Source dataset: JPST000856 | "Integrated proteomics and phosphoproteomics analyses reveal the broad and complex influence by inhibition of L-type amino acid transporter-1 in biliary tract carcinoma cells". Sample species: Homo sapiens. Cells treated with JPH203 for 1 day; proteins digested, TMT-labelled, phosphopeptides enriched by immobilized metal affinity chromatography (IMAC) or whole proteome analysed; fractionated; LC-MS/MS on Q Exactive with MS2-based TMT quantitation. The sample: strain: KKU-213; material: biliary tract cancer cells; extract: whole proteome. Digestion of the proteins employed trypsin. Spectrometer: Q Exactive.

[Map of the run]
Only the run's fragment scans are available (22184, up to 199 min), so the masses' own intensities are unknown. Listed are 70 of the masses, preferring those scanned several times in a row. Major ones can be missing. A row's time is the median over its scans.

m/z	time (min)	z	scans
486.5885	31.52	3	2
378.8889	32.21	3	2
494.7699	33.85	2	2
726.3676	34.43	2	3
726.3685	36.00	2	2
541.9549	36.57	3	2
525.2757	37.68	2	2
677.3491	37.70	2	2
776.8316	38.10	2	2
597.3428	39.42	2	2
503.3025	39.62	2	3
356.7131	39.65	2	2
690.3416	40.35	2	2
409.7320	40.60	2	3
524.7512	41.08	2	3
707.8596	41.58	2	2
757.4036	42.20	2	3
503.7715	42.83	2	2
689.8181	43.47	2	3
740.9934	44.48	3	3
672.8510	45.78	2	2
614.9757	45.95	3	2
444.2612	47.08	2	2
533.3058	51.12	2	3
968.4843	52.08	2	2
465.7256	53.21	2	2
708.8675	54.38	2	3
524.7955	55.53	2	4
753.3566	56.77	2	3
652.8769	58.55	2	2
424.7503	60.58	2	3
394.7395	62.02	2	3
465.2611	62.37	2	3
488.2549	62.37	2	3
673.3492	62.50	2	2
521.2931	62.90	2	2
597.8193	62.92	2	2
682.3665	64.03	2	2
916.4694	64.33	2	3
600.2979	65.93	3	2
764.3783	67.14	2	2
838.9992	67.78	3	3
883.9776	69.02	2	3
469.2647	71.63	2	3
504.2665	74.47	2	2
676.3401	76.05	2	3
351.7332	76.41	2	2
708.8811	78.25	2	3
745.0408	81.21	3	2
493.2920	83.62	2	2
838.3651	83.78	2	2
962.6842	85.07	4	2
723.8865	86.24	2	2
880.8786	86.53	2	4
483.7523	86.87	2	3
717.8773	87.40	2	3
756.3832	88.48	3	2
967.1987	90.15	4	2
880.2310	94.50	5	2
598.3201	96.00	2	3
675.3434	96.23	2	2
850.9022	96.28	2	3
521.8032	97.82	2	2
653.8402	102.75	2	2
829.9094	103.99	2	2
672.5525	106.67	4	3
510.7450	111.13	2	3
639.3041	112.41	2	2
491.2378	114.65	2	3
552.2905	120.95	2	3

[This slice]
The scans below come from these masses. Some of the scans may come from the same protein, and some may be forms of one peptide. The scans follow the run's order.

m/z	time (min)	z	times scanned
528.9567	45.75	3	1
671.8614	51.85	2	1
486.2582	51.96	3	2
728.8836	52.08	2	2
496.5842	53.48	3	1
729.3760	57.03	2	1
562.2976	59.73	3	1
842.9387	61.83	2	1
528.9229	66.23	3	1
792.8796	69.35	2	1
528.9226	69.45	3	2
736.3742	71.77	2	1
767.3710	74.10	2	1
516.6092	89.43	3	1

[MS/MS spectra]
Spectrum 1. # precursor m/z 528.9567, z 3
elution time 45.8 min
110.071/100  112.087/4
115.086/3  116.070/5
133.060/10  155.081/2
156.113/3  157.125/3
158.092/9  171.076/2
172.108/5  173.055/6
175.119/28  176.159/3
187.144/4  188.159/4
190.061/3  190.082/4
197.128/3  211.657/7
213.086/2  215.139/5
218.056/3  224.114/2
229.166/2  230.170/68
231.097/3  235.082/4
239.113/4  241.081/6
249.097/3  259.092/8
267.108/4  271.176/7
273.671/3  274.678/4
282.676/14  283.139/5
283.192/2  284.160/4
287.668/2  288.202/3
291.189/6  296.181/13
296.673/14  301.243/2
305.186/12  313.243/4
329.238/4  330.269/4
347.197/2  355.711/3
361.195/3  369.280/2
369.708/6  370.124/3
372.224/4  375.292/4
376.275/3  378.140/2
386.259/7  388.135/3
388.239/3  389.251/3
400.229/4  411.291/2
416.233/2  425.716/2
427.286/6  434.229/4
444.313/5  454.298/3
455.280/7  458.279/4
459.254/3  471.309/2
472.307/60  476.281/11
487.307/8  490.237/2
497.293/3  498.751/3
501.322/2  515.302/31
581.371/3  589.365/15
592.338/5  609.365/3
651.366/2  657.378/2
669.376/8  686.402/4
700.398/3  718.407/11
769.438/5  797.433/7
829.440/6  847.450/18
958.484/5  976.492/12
Peak labels: {"y1": 175.12, "y2": 288.20, "y3": 389.25, "y4": 476.28, "y5": 589.37, "y6": 718.41, "y7": 847.45, "y8": 976.49, "b2": 472.31, "b3": 609.37, "b3^2": 305.19, "b4^2": 369.71, "b5^2": 434.23, "b6^2": 498.75, "y1-17": 158.09, "y2-17": 271.18, "y3-17": 372.22, "y4-17": 459.25, "y6-18": 700.40, "y7-18": 829.44, "y8-18": 958.48, "b2-18": 454.30, "b2-17": 455.28, "b3-17": 592.34, "b3-18^2": 296.18, "b3-17^2": 296.67, "b4-17^2": 361.20, "b5-17^2": 425.72, "b6-17^2": 490.24, "a1": 330.27, "a2": 444.31, "a3": 581.37, "internal TL-28": 187.14, "internal TL-18": 197.13, "internal TL": 215.14, "internal EE-28": 231.10, "internal HE-28": 239.11, "internal EE-18": 241.08, "internal HE-18": 249.10, "internal EE": 259.09, "internal HE": 267.11, "internal EEE-18": 370.12, "internal EEE": 388.14, "H immonium": 110.07, "R-17 immonium": 112.09, "whole tag": 230.17}
Ranking: {"K[+229.1629]NHEEEISTLR": 0.55, "[+229.1629]-KNHEEEISTLR": 0.45}
These differ only in where the modification sits.

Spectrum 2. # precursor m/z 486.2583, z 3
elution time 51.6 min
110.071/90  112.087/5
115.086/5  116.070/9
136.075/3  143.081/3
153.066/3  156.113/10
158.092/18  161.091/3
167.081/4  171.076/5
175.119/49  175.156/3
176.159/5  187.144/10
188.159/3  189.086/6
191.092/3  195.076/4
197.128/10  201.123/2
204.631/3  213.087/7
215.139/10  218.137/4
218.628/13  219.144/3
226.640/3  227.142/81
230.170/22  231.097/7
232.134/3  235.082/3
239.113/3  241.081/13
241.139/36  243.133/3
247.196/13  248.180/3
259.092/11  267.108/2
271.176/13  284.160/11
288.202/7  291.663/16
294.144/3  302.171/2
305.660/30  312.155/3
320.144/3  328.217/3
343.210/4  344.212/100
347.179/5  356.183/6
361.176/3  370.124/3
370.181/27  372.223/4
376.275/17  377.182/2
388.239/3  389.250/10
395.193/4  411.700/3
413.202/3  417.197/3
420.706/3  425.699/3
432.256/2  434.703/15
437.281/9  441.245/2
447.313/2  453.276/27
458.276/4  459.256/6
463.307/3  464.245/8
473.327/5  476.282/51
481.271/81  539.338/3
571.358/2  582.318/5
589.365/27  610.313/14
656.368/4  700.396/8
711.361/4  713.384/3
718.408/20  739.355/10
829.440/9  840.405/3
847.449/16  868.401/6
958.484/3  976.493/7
Peak labels: {"y1": 175.12, "y2": 288.20, "y3": 389.25, "y4": 476.28, "y5": 589.37, "y6": 718.41, "y7": 847.45, "y8": 976.49, "b1": 344.21, "b2": 481.27, "b2^2": 241.14, "b3": 610.31, "b3^2": 305.66, "b4": 739.36, "b4^2": 370.18, "b5": 868.40, "b5^2": 434.70, "y1-17": 158.09, "y2-17": 271.18, "y3-17": 372.22, "y4-18": 458.28, "y4-17": 459.26, "y5-18": 571.36, "y6-18": 700.40, "y7-18": 829.44, "y8-18": 958.48, "b2-17": 464.25, "b2-18^2": 232.13, "b4-18^2": 361.18, "b5-18^2": 425.70, "a2": 453.28, "a3": 582.32, "a4": 711.36, "a5": 840.41, "internal ST-28": 161.09, "internal ST-18": 171.08, "internal TL-28": 187.14, "internal ST": 189.09, "internal TL-18": 197.13, "internal IS": 201.12, "internal TL": 215.14, "internal EE-28": 231.10, "internal HE-28": 239.11, "internal EE-18": 241.08, "internal EI": 243.13, "internal EE": 259.09, "internal HE": 267.11, "internal IST-18": 284.16, "internal IST": 302.17, "H immonium": 110.07, "R-17 immonium": 112.09, "whole tag": 230.17}
Ranking: {"[+229.1629]-NHEEEISTLR": 0.99}

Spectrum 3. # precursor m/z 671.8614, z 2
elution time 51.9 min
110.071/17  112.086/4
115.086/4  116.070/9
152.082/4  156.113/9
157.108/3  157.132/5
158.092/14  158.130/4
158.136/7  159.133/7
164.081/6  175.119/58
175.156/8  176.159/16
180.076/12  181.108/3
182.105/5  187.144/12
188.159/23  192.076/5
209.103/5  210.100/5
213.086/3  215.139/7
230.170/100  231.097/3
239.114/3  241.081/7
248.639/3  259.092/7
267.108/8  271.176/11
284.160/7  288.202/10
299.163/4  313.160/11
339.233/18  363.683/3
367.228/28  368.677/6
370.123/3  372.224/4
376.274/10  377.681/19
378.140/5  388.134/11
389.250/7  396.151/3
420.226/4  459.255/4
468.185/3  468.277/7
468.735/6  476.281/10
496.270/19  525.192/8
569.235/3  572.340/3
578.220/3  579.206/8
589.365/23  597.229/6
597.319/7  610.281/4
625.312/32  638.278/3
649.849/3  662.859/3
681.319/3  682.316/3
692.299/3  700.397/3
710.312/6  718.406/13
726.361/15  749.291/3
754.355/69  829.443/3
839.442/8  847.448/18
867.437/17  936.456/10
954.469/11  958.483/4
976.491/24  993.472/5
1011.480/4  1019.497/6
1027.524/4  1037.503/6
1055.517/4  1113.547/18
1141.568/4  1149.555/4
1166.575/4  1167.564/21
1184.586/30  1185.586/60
Compared with scan 2, this peptide measures about 114.04 Da lighter. The peaks in common include that scan's y1, y2, y3, y4, y5, y6, y7 and y8. Shifted by that mass, divided by the ion's charge: scan 2's b2 to 367.23 (b1 here), b3 to 496.27 (b2 here), b4 to 625.31 (b3 here), b5 to 754.36 (b4 here), b5^2 to 377.68 (b4^2 here).
Peak labels: {"y1": 175.12, "y2": 288.20, "y3": 389.25, "y4": 476.28, "y5": 589.37, "y6": 718.41, "y7": 847.45, "y8": 976.49, "b1": 367.23, "b2": 496.27, "b3": 625.31, "b4": 754.36, "b4^2": 377.68, "b5": 867.44, "b6": 954.47, "b7": 1055.52, "y1-18": 157.11, "y1-17": 158.09, "y2-17": 271.18, "y3-17": 372.22, "y4-17": 459.26, "y5-17": 572.34, "y6-18": 700.40, "y7-18": 829.44, "y8-18": 958.48, "b4-18^2": 368.68, "b6-18": 936.46, "b6-18^2": 468.74, "b7-18": 1037.50, "a1": 339.23, "a2": 468.28, "a3": 597.32, "a4": 726.36, "a5": 839.44, "a7": 1027.52, "precursor-18^2": 662.86, "internal TL-28": 187.14, "internal TL": 215.14, "internal EE-28": 231.10, "internal EE-18": 241.08, "internal EE": 259.09, "internal EEE-18": 370.12, "internal EEE": 388.13, "H immonium": 110.07, "R-17 immonium": 112.09, "whole tag": 230.17}
Ranking: {"[+229.1629]-HEEEISTLR": 0.99}

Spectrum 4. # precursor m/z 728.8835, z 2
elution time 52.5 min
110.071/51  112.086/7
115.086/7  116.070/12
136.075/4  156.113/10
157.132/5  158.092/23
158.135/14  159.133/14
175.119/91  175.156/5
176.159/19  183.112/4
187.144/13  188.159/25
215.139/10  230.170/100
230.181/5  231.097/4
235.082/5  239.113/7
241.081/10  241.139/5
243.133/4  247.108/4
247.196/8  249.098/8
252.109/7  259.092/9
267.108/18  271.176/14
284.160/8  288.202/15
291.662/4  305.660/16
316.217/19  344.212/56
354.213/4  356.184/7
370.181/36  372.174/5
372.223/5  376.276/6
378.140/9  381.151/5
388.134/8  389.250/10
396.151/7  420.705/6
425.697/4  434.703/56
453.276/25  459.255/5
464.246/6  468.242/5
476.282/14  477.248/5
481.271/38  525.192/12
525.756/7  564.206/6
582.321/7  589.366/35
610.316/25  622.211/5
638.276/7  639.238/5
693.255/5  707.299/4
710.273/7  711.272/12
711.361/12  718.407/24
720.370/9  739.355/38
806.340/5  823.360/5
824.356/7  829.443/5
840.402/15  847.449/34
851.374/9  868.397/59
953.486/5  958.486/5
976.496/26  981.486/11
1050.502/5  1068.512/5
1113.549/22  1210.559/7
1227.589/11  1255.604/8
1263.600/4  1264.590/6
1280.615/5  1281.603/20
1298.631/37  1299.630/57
Same neutral mass as scan 2, at another charge. The peaks in common include scan 2's y1, y2, y3, y4, y5, y6, y7 and y8.
Peak labels: {"y1": 175.12, "y2": 288.20, "y3": 389.25, "y4": 476.28, "y5": 589.37, "y6": 718.41, "y7": 847.45, "y8": 976.50, "y9": 1113.55, "b1": 344.21, "b2": 481.27, "b3": 610.32, "b4": 739.36, "b5": 868.40, "b5^2": 434.70, "b6": 981.49, "b7": 1068.51, "y1-17": 158.09, "y2-17": 271.18, "y3-17": 372.22, "y4-17": 459.26, "y7-18": 829.44, "y8-18": 958.49, "b2-17": 464.25, "b5-17": 851.37, "b5-18^2": 425.70, "b7-18": 1050.50, "b7-18^2": 525.76, "a1": 316.22, "a2": 453.28, "a3": 582.32, "a4": 711.36, "a5": 840.40, "a6": 953.49, "precursor-17^2": 720.37, "internal TL-28": 187.14, "internal TL": 215.14, "internal EE-28": 231.10, "internal HE-28": 239.11, "internal EE-18": 241.08, "internal EI": 243.13, "internal HE-18": 249.10, "internal EE": 259.09, "internal HE": 267.11, "internal EEI": 372.17, "internal HEE-18": 378.14, "internal EEE": 388.13, "internal HEE": 396.15, "internal HEEE": 525.19, "H immonium": 110.07, "R-17 immonium": 112.09, "whole tag": 230.17}
Ranking: {"[+229.1629]-NHEEEISTLR": 0.99}

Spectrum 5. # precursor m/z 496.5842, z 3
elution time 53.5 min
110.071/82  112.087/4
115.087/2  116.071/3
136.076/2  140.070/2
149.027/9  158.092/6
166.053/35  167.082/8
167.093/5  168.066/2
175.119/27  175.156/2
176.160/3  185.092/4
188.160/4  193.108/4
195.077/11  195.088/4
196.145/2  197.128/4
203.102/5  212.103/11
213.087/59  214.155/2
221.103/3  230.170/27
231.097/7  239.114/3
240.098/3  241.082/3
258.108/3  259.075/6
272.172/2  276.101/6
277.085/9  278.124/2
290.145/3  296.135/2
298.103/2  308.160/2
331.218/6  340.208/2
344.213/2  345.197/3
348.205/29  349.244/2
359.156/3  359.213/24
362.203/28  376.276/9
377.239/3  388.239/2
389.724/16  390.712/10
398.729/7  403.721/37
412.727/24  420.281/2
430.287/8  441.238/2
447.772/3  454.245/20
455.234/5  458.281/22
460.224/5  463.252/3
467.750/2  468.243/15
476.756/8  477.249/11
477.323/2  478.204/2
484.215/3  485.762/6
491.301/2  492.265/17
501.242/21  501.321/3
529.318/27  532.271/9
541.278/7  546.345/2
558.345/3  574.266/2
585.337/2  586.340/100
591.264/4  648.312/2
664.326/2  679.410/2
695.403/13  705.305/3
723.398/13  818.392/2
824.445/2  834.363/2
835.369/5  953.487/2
Peak labels: {"y1": 166.05, "b1": 359.21, "b2": 458.28, "b3": 529.32, "b4": 586.34, "b5": 723.40, "b5^2": 362.20, "b6": 824.45, "b6^2": 412.73, "b7": 953.49, "b7^2": 477.25, "b8^2": 541.28, "y2-18": 276.10, "y2-17": 277.09, "b6-18^2": 403.72, "b7-18^2": 468.24, "b8-18^2": 532.27, "a1": 331.22, "a2": 430.29, "a3": 501.32, "a4": 558.35, "a5": 695.40, "internal GH-28": 167.09, "internal GH": 195.09, "internal TE-28": 203.10, "internal TE-18": 213.09, "internal HT-18": 221.10, "internal TE": 231.10, "internal HT": 239.11, "internal EQ-18": 240.10, "internal EQ": 258.11, "internal GHT-18": 278.12, "internal GHT": 296.14, "internal TEQ": 359.16, "H immonium": 110.07, "whole tag": 230.17}
Ranking: {"[+229.1629]-EVAGHTEQLQM[+15.9949]": 0.99}

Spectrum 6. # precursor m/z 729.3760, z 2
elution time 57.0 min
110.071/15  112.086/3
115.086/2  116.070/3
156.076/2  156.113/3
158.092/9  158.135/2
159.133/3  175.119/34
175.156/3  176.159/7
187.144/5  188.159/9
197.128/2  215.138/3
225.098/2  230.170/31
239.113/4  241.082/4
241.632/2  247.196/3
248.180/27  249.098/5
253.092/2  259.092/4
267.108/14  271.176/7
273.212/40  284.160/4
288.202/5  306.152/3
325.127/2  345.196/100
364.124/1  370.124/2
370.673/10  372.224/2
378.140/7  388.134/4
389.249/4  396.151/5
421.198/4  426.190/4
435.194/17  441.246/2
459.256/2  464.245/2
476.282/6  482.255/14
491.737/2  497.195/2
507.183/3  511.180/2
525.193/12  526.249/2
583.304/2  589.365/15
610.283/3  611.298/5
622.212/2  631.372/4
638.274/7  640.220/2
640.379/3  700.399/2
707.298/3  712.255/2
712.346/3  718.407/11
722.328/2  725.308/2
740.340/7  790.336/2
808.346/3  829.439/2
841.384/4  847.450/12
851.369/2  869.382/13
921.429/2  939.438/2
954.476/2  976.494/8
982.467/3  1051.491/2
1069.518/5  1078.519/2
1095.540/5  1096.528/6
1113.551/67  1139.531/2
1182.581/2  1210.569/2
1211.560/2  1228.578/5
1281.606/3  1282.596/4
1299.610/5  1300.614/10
Relative to scan 2, the neutral mass is about 0.98 Da heavier. Recurring here: that scan's y1, y2, y3, y4, y5, y6, y7 and y8. Shifted by that mass: scan 2's b1 to 345.20, b2 to 482.26, b3 to 611.30, b4 to 740.34, b5 to 869.38.
Peak labels: {"y1": 175.12, "y2": 288.20, "y3": 389.25, "y4": 476.28, "y5": 589.37, "y6": 718.41, "y7": 847.45, "y8": 976.49, "y9": 1113.55, "b1": 345.20, "b2": 482.26, "b3": 611.30, "b4": 740.34, "b5": 869.38, "b5^2": 435.19, "b6": 982.47, "b6^2": 491.74, "y1-17": 158.09, "y2-17": 271.18, "y3-17": 372.22, "y4-17": 459.26, "y6-18": 700.40, "y7-18": 829.44, "y9-18": 1095.54, "y9-17": 1096.53, "b2-18": 464.25, "b4-18": 722.33, "b5-18": 851.37, "b5-18^2": 426.19, "b7-18": 1051.49, "b7-18^2": 526.25, "a3": 583.30, "a4": 712.35, "a5": 841.38, "a6": 954.48, "internal TL-28": 187.14, "internal TL-18": 197.13, "internal TL": 215.14, "internal HE-28": 239.11, "internal EE-18": 241.08, "internal HE-18": 249.10, "internal EE": 259.09, "internal HE": 267.11, "internal EEE-18": 370.12, "internal HEE-18": 378.14, "internal EEE": 388.13, "internal HEE": 396.15, "internal HEEE": 525.19, "H immonium": 110.07, "R-17 immonium": 112.09, "whole tag": 230.17}
Ranking: {"[+229.1629]-N[+0.9840]HEEEISTLR": 0.99}

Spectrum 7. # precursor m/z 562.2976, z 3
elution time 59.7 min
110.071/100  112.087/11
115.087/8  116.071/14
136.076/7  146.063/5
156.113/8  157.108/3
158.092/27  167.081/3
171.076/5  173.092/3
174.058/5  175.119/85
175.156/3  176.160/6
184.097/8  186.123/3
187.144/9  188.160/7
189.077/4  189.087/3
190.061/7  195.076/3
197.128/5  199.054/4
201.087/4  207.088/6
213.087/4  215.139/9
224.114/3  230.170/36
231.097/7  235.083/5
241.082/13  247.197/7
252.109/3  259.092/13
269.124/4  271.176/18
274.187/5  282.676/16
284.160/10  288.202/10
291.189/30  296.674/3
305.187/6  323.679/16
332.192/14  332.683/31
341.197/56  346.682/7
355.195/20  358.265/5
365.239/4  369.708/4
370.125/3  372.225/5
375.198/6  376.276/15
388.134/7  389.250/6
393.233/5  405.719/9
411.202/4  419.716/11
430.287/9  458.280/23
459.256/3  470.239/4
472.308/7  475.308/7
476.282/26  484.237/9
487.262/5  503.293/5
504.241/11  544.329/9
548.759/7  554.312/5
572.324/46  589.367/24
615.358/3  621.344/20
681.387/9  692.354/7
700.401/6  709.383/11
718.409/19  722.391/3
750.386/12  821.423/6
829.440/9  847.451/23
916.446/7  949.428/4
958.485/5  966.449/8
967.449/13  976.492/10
Relative to scan 2, the neutral mass is about 228.12 Da heavier. Shared peaks include scan 2's y1, y2, y3, y4, y5, y6, y7 and y8. Shifted by that mass, divided by the ion's charge: scan 2's b1 to 572.32 (b2 here), b2 to 709.38 (b3 here), b2^2 to 355.20 (b3^2 here), b3^2 to 419.72 (b4^2 here), b4^2 to 484.24 (b5^2 here).
Peak labels: {"y1": 175.12, "y2": 288.20, "y3": 389.25, "y4": 476.28, "y5": 589.37, "y6": 718.41, "y7": 847.45, "y8": 976.49, "b1": 458.28, "b2": 572.32, "b3": 709.38, "b3^2": 355.20, "b4^2": 419.72, "b5^2": 484.24, "b6^2": 548.76, "y1-18": 157.11, "y1-17": 158.09, "y2-17": 271.18, "y3-17": 372.23, "y3-18^2": 186.12, "y4-17": 459.26, "y6-18": 700.40, "y7-18": 829.44, "y8-18": 958.49, "b2-18": 554.31, "b3-17": 692.35, "b3-17^2": 346.68, "b4-17^2": 411.20, "a1": 430.29, "a2": 544.33, "a3": 681.39, "internal ST-18": 171.08, "internal TL-28": 187.14, "internal ST": 189.09, "internal TL-18": 197.13, "internal TL": 215.14, "internal NH-28": 224.11, "internal EE-28": 231.10, "internal EE-18": 241.08, "internal NH": 252.11, "internal EE": 259.09, "internal EEE-18": 370.13, "internal EEE": 388.13, "H immonium": 110.07, "R-17 immonium": 112.09, "whole tag": 230.17}
Ranking: {"[+229.1629]-K[+100.0160]NHEEEISTLR": 0.90}

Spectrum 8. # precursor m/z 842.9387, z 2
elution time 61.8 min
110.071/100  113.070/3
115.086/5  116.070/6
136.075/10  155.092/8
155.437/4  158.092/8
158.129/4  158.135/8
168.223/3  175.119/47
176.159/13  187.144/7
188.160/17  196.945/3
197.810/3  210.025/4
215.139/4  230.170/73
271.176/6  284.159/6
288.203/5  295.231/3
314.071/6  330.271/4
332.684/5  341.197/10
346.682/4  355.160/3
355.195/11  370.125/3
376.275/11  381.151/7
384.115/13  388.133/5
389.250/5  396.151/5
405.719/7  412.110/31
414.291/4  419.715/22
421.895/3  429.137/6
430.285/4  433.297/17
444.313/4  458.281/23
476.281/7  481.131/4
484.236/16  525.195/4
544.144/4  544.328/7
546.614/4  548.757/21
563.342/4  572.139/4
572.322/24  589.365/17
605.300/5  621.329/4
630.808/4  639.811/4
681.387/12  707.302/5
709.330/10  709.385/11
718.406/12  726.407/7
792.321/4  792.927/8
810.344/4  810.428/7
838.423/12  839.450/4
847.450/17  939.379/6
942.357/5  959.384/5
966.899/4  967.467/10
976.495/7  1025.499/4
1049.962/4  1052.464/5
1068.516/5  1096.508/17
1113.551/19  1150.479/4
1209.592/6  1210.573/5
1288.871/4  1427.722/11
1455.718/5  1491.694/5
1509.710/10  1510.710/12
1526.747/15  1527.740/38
The same neutral mass as scan 7, in a different charge state, but 2 min later. The peaks in common include that scan's y1, y2, y3, y4, y5, y6, y7 and y8.
Peak labels: {"y1": 175.12, "y2": 288.20, "y3": 389.25, "y4": 476.28, "y5": 589.37, "y6": 718.41, "y7": 847.45, "y8": 976.50, "y9": 1113.55, "b1": 458.28, "b2": 572.32, "b3": 709.39, "b4": 838.42, "b5": 967.47, "b5^2": 484.24, "b6": 1096.51, "b6^2": 548.76, "b7": 1209.59, "b7^2": 605.30, "y1-17": 158.09, "y2-17": 271.18, "y10-17": 1210.57, "b8-18^2": 639.81, "a1": 430.29, "a2": 544.33, "a3": 681.39, "a4": 810.43, "a6": 1068.52, "internal TL-28": 187.14, "internal TL": 215.14, "internal EEE-18": 370.13, "internal NHE": 381.15, "internal EEE": 388.13, "internal HEE": 396.15, "internal HEEE": 525.20, "H immonium": 110.07, "whole tag": 230.17}
Ranking: {"[+229.1629]-K[+100.0160]NHEEEISTLR": 0.90}

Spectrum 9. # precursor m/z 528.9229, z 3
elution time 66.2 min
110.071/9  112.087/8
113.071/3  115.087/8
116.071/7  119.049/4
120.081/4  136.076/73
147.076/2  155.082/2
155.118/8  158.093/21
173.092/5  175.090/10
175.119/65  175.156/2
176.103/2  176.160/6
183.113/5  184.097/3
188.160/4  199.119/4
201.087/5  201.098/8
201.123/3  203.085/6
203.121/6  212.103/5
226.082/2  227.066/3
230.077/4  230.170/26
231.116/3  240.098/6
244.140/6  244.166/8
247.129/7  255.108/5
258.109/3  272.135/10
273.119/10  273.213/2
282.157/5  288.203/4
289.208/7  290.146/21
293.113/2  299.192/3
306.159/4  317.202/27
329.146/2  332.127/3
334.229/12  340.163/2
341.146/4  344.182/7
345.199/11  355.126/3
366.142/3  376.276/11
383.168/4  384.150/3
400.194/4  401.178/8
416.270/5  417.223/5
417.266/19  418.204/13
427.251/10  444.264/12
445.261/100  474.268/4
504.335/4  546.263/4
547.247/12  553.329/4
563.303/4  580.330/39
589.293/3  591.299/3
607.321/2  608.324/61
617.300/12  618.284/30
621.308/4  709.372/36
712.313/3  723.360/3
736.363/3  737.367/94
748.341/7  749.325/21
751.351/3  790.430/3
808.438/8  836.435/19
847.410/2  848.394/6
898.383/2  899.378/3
Peak labels: {"y1": 175.12, "y2": 290.15, "y3": 418.20, "y4": 547.25, "y5": 618.28, "y6": 749.33, "y7": 848.39, "b1": 317.20, "b2": 445.26, "b3": 608.32, "b4": 737.37, "b5": 836.44, "y1-17": 158.09, "y2-18": 272.14, "y2-17": 273.12, "y3-18": 400.19, "y3-17": 401.18, "b2-18": 427.25, "b3-17": 591.30, "a1": 289.21, "a2": 417.27, "a3": 580.33, "a4": 709.37, "a5": 808.44, "internal AE-28": 173.09, "internal MA-28": 175.09, "internal AE": 201.09, "internal MA": 203.09, "internal VM-28": 203.12, "internal VM": 231.12, "internal EQ-18": 240.10, "internal EQ": 258.11, "internal YE": 293.11, "internal AEQ": 329.15, "internal MAE": 332.13, "R-17 immonium": 112.09, "Y immonium": 136.08, "whole tag": 230.17}
Ranking: {"[+229.1629]-SQYEVMAEQN[+0.9840]R": 0.98}

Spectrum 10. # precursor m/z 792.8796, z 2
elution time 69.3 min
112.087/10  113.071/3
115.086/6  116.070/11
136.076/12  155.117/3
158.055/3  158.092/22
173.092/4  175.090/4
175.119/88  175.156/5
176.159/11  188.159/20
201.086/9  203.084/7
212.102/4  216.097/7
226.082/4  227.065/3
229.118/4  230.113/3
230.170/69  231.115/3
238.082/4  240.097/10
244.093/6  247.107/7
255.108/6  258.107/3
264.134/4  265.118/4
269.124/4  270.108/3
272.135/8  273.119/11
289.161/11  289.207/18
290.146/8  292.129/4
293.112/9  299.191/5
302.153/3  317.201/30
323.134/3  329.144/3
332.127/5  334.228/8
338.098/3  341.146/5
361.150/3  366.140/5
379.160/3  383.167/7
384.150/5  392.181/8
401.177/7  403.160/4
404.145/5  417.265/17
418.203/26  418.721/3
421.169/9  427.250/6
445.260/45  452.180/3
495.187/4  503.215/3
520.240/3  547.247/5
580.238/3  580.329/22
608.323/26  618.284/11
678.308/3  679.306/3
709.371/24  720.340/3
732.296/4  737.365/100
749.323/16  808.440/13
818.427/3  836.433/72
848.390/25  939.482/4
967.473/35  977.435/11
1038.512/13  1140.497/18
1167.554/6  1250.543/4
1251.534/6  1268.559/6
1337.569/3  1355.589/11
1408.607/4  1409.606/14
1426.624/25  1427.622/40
Same neutral mass as scan 9, in a different charge state, but 3 min later. Shared peaks include that scan's b5, y1, y2, y3, y4, y5, y6 and y7.
Peak labels: {"y1": 175.12, "y2": 290.15, "y3": 418.20, "y4": 547.25, "y5": 618.28, "y6": 749.32, "y7": 848.39, "y8": 977.44, "y9": 1140.50, "y10": 1268.56, "b1": 317.20, "b2": 445.26, "b3": 608.32, "b4": 737.37, "b5": 836.43, "b6": 967.47, "b7": 1038.51, "b8": 1167.55, "y1-17": 158.09, "y2-18": 272.14, "y2-17": 273.12, "y3-17": 401.18, "y6-17": 732.30, "y10-18": 1250.54, "y10-17": 1251.53, "b2-18": 427.25, "b4-17": 720.34, "b5-18": 818.43, "a1": 289.21, "a2": 417.27, "a3": 580.33, "a4": 709.37, "a5": 808.44, "a6": 939.48, "internal AE-28": 173.09, "internal MA-28": 175.09, "internal AE": 201.09, "internal MA": 203.08, "internal QN[+0.9840]-28": 216.10, "internal EV": 229.12, "internal EQ-28": 230.11, "internal VM": 231.12, "internal EQ-18": 240.10, "internal QN[+0.9840]": 244.09, "internal EQ": 258.11, "internal QY-28": 264.13, "internal YE-28": 265.12, "internal QY": 292.13, "internal YE": 293.11, "internal VMA": 302.15, "internal AEQ": 329.14, "internal MAE": 332.13, "internal YEV": 392.18, "internal QYE-18": 403.16, "internal QYE": 421.17, "internal QYEV": 520.24, "R-17 immonium": 112.09, "Y immonium": 136.08, "whole tag": 230.17}
Ranking: {"[+229.1629]-SQYEVMAEQN[+0.9840]R": 0.85, "[+229.1629]-SQYEVMAEQ[+0.9840]NR": 0.10}
These differ only in where the modification sits.

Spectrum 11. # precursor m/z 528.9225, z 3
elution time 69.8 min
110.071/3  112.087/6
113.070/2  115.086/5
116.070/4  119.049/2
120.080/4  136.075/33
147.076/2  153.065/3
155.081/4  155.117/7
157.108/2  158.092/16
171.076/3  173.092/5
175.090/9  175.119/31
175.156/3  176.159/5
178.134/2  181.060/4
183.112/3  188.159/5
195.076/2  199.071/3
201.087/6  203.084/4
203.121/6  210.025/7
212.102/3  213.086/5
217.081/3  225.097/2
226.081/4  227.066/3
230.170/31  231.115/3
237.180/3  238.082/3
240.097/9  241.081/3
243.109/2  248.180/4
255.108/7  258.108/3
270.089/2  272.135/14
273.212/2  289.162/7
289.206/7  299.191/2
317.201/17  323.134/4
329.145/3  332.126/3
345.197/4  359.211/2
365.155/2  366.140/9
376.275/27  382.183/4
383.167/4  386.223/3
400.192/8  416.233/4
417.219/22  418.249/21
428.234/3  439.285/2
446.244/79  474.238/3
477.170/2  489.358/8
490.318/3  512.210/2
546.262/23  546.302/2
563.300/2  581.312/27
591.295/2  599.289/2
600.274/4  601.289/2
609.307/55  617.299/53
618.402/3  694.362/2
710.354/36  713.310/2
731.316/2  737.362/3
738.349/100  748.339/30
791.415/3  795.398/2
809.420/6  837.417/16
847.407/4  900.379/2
Peak labels: {"y1": 175.12, "y2": 289.16, "y3": 417.22, "y4": 546.26, "y5": 617.30, "y6": 748.34, "y7": 847.41, "b1": 317.20, "b2": 446.24, "b3": 609.31, "b4": 738.35, "b5": 837.42, "y1-18": 157.11, "y1-17": 158.09, "y2-17": 272.14, "y3-17": 400.19, "y5-18": 599.29, "y5-17": 600.27, "y6-17": 731.32, "b2-18": 428.23, "b3-18": 591.30, "a1": 289.21, "a2": 418.25, "a3": 581.31, "a4": 710.35, "a5": 809.42, "internal AE-28": 173.09, "internal MA-28": 175.09, "internal AE": 201.09, "internal MA": 203.08, "internal VM-28": 203.12, "internal VM": 231.12, "internal EQ-18": 240.10, "internal QN": 243.11, "internal EQ": 258.11, "internal AEQ": 329.15, "internal MAE": 332.13, "R-17 immonium": 112.09, "Y immonium": 136.08, "whole tag": 230.17}
Ranking: {"[+229.1629]-SQ[+0.9840]YEVMAEQNR": 0.99}

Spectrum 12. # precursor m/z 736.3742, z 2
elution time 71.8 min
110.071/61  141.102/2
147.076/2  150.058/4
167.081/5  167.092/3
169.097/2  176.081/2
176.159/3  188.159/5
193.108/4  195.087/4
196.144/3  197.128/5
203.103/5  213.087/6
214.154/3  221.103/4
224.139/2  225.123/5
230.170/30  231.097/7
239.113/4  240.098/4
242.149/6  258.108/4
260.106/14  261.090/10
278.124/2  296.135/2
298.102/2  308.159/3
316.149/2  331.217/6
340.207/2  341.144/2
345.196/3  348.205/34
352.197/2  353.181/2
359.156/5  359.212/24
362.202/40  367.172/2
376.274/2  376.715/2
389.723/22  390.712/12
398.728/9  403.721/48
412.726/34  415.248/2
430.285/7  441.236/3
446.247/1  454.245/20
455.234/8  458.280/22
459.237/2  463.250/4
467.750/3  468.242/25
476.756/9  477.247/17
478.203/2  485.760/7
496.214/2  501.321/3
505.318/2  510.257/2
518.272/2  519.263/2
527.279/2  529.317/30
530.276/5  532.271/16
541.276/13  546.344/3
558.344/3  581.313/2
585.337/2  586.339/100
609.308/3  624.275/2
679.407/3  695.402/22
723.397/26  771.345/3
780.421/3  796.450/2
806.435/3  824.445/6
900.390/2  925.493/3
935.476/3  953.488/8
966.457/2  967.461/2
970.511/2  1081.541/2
Compared with scan 5, this peptide measures about 16.00 Da lighter. The peaks in common include scan 5's b4, b5, b5^2, b6, b6^2, b7, b7^2 and b8^2. Shifted by that mass: that scan's y1 to 150.06.
Peak labels: {"y1": 150.06, "y4": 519.26, "b1": 359.21, "b2": 458.28, "b3": 529.32, "b4": 586.34, "b5": 723.40, "b5^2": 362.20, "b6": 824.45, "b6^2": 412.73, "b7": 953.49, "b7^2": 477.25, "b8": 1081.54, "b8^2": 541.28, "y2-18": 260.11, "y2-17": 261.09, "b6-18": 806.44, "b6-18^2": 403.72, "b7-18": 935.48, "b7-18^2": 468.24, "b8-18^2": 532.27, "a1": 331.22, "a2": 430.29, "a3": 501.32, "a4": 558.34, "a5": 695.40, "a6": 796.45, "a7": 925.49, "internal GH-28": 167.09, "internal GH": 195.09, "internal TE-28": 203.10, "internal TE-18": 213.09, "internal QL-28": 214.15, "internal HT-18": 221.10, "internal TE": 231.10, "internal HT": 239.11, "internal EQ-18": 240.10, "internal QL": 242.15, "internal EQ": 258.11, "internal GHT-18": 278.12, "internal GHT": 296.14, "internal TEQ-18": 341.14, "internal TEQ": 359.16, "internal AGHT": 367.17, "internal HTEQ": 496.21, "H immonium": 110.07, "whole tag": 230.17}
Ranking: {"[+229.1629]-EVAGHTEQLQM": 0.99}

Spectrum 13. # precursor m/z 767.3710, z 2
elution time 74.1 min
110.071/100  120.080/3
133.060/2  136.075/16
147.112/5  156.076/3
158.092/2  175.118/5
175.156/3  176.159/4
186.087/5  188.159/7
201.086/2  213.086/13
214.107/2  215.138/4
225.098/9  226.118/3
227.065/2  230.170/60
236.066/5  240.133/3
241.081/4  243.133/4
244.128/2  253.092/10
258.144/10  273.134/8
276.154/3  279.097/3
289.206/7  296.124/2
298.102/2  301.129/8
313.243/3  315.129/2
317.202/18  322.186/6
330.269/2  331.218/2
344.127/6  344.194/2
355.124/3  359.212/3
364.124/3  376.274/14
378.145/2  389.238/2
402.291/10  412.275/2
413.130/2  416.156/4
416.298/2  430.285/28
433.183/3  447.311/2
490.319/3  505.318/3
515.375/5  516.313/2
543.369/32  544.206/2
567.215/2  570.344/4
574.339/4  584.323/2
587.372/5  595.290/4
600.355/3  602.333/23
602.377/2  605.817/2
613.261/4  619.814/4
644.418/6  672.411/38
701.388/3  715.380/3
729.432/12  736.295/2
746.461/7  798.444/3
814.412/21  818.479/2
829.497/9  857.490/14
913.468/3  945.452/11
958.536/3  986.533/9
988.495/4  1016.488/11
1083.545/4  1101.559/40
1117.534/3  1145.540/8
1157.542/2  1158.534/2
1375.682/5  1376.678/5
Peak labels: {"y1": 133.06, "y2": 296.12, "y3": 433.18, "b1": 317.20, "b2": 430.29, "b3": 543.37, "b4": 672.41, "b5": 729.43, "b6": 857.49, "b7": 986.53, "b8": 1101.56, "b9^2": 619.81, "y2-17": 279.10, "y3-17": 416.16, "b2-18": 412.28, "b8-18": 1083.55, "a1": 289.21, "a2": 402.29, "a3": 515.38, "a4": 644.42, "a6": 829.50, "a7": 958.54, "internal GQ-28": 158.09, "internal GQ": 186.09, "internal LE-28": 215.14, "internal DH-28": 225.10, "internal LE": 243.13, "internal DH": 253.09, "internal HY-28": 273.13, "internal HY": 301.13, "internal EGQ": 315.13, "H immonium": 110.07, "Y immonium": 136.08, "whole tag": 230.17}
Ranking: {"[+229.1629]-SLLEGQEDHYN": 0.99}

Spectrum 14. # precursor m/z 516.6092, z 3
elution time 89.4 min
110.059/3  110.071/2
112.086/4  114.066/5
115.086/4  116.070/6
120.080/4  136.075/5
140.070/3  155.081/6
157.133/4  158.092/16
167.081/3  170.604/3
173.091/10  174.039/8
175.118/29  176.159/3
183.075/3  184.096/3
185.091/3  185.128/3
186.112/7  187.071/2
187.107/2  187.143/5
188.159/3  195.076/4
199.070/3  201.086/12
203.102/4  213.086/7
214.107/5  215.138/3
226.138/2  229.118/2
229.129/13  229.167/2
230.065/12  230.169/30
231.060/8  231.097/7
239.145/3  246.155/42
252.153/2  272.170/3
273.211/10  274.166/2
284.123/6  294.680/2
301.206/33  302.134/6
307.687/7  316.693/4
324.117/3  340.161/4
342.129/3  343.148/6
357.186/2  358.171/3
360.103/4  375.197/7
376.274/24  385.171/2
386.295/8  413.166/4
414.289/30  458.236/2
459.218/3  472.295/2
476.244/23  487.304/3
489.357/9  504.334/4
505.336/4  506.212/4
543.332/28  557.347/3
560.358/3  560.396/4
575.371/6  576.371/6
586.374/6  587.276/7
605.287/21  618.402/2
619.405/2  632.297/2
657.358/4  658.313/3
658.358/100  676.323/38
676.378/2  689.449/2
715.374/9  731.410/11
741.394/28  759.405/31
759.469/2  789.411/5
Peak labels: {"y1": 175.12, "y2": 246.16, "y3": 375.20, "y4": 476.24, "y5": 605.29, "y6": 676.32, "y7": 789.41, "b1": 301.21, "b2": 414.29, "b3": 543.33, "b4": 658.36, "b5": 759.41, "y1-17": 158.09, "y2-17": 229.13, "y3-18": 357.19, "y3-17": 358.17, "y4-18": 458.24, "y4-17": 459.22, "y5-18": 587.28, "y6-18": 658.31, "b5-18": 741.39, "a1": 273.21, "a2": 386.30, "a5": 731.41, "internal LA-28": 157.13, "internal AE-28": 173.09, "internal AE-18": 183.08, "internal LA": 185.13, "internal TL-28": 187.14, "internal AE": 201.09, "internal ET-28": 203.10, "internal ET-18": 213.09, "internal TL": 215.14, "internal ET": 231.10, "internal AET-18": 284.12, "internal AET": 302.13, "R-17 immonium": 112.09, "whole tag": 230.17}
Ranking: {"[+229.1629]-ALEDTLAETEAR": 0.99}

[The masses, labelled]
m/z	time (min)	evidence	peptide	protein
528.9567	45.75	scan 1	K[+229.1629]NHEEEISTLR (site uncertain)	KRT19 (or a close relative)
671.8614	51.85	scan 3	[+229.1629]-HEEEISTLR	KRT19 (or a close relative)
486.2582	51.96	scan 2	[+229.1629]-NHEEEISTLR	KRT19 (or a close relative)
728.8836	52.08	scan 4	[+229.1629]-NHEEEISTLR	KRT19 (or a close relative)
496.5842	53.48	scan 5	[+229.1629]-EVAGHTEQLQM[+15.9949]	KRT19 (or a close relative)
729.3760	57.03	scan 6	[+229.1629]-N[+0.9840]HEEEISTLR	KRT19 (or a close relative)
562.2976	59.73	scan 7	[+229.1629]-K[+100.0160]NHEEEISTLR	KRT19 (or a close relative)
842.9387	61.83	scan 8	[+229.1629]-K[+100.0160]NHEEEISTLR	KRT19 (or a close relative)
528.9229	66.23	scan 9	[+229.1629]-SQYEVMAEQN[+0.9840]R	KRT19 (or a close relative)
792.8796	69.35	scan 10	[+229.1629]-SQYEVMAEQN[+0.9840]R (site uncertain)	KRT19 (or a close relative)
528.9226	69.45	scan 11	[+229.1629]-SQ[+0.9840]YEVMAEQNR	KRT19 (or a close relative)
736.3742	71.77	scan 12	[+229.1629]-EVAGHTEQLQM	KRT19 (or a close relative)
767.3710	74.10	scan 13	[+229.1629]-SLLEGQEDHYN	KRT19 (or a close relative)
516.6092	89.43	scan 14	[+229.1629]-ALEDTLAETEAR	KRT19 (or a close relative)

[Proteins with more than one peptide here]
- Scans 1, 2, 3, 4, 5, 6, 7, 8, 9, 10, 11, 12, 13 and 14: 7 peptides of Keratin, type I cytoskeletal 19 (KRT19, P08727). These scans cover residues 216-226, 254-264, 281-291, 319-330 and 382-392 of its 400 residues.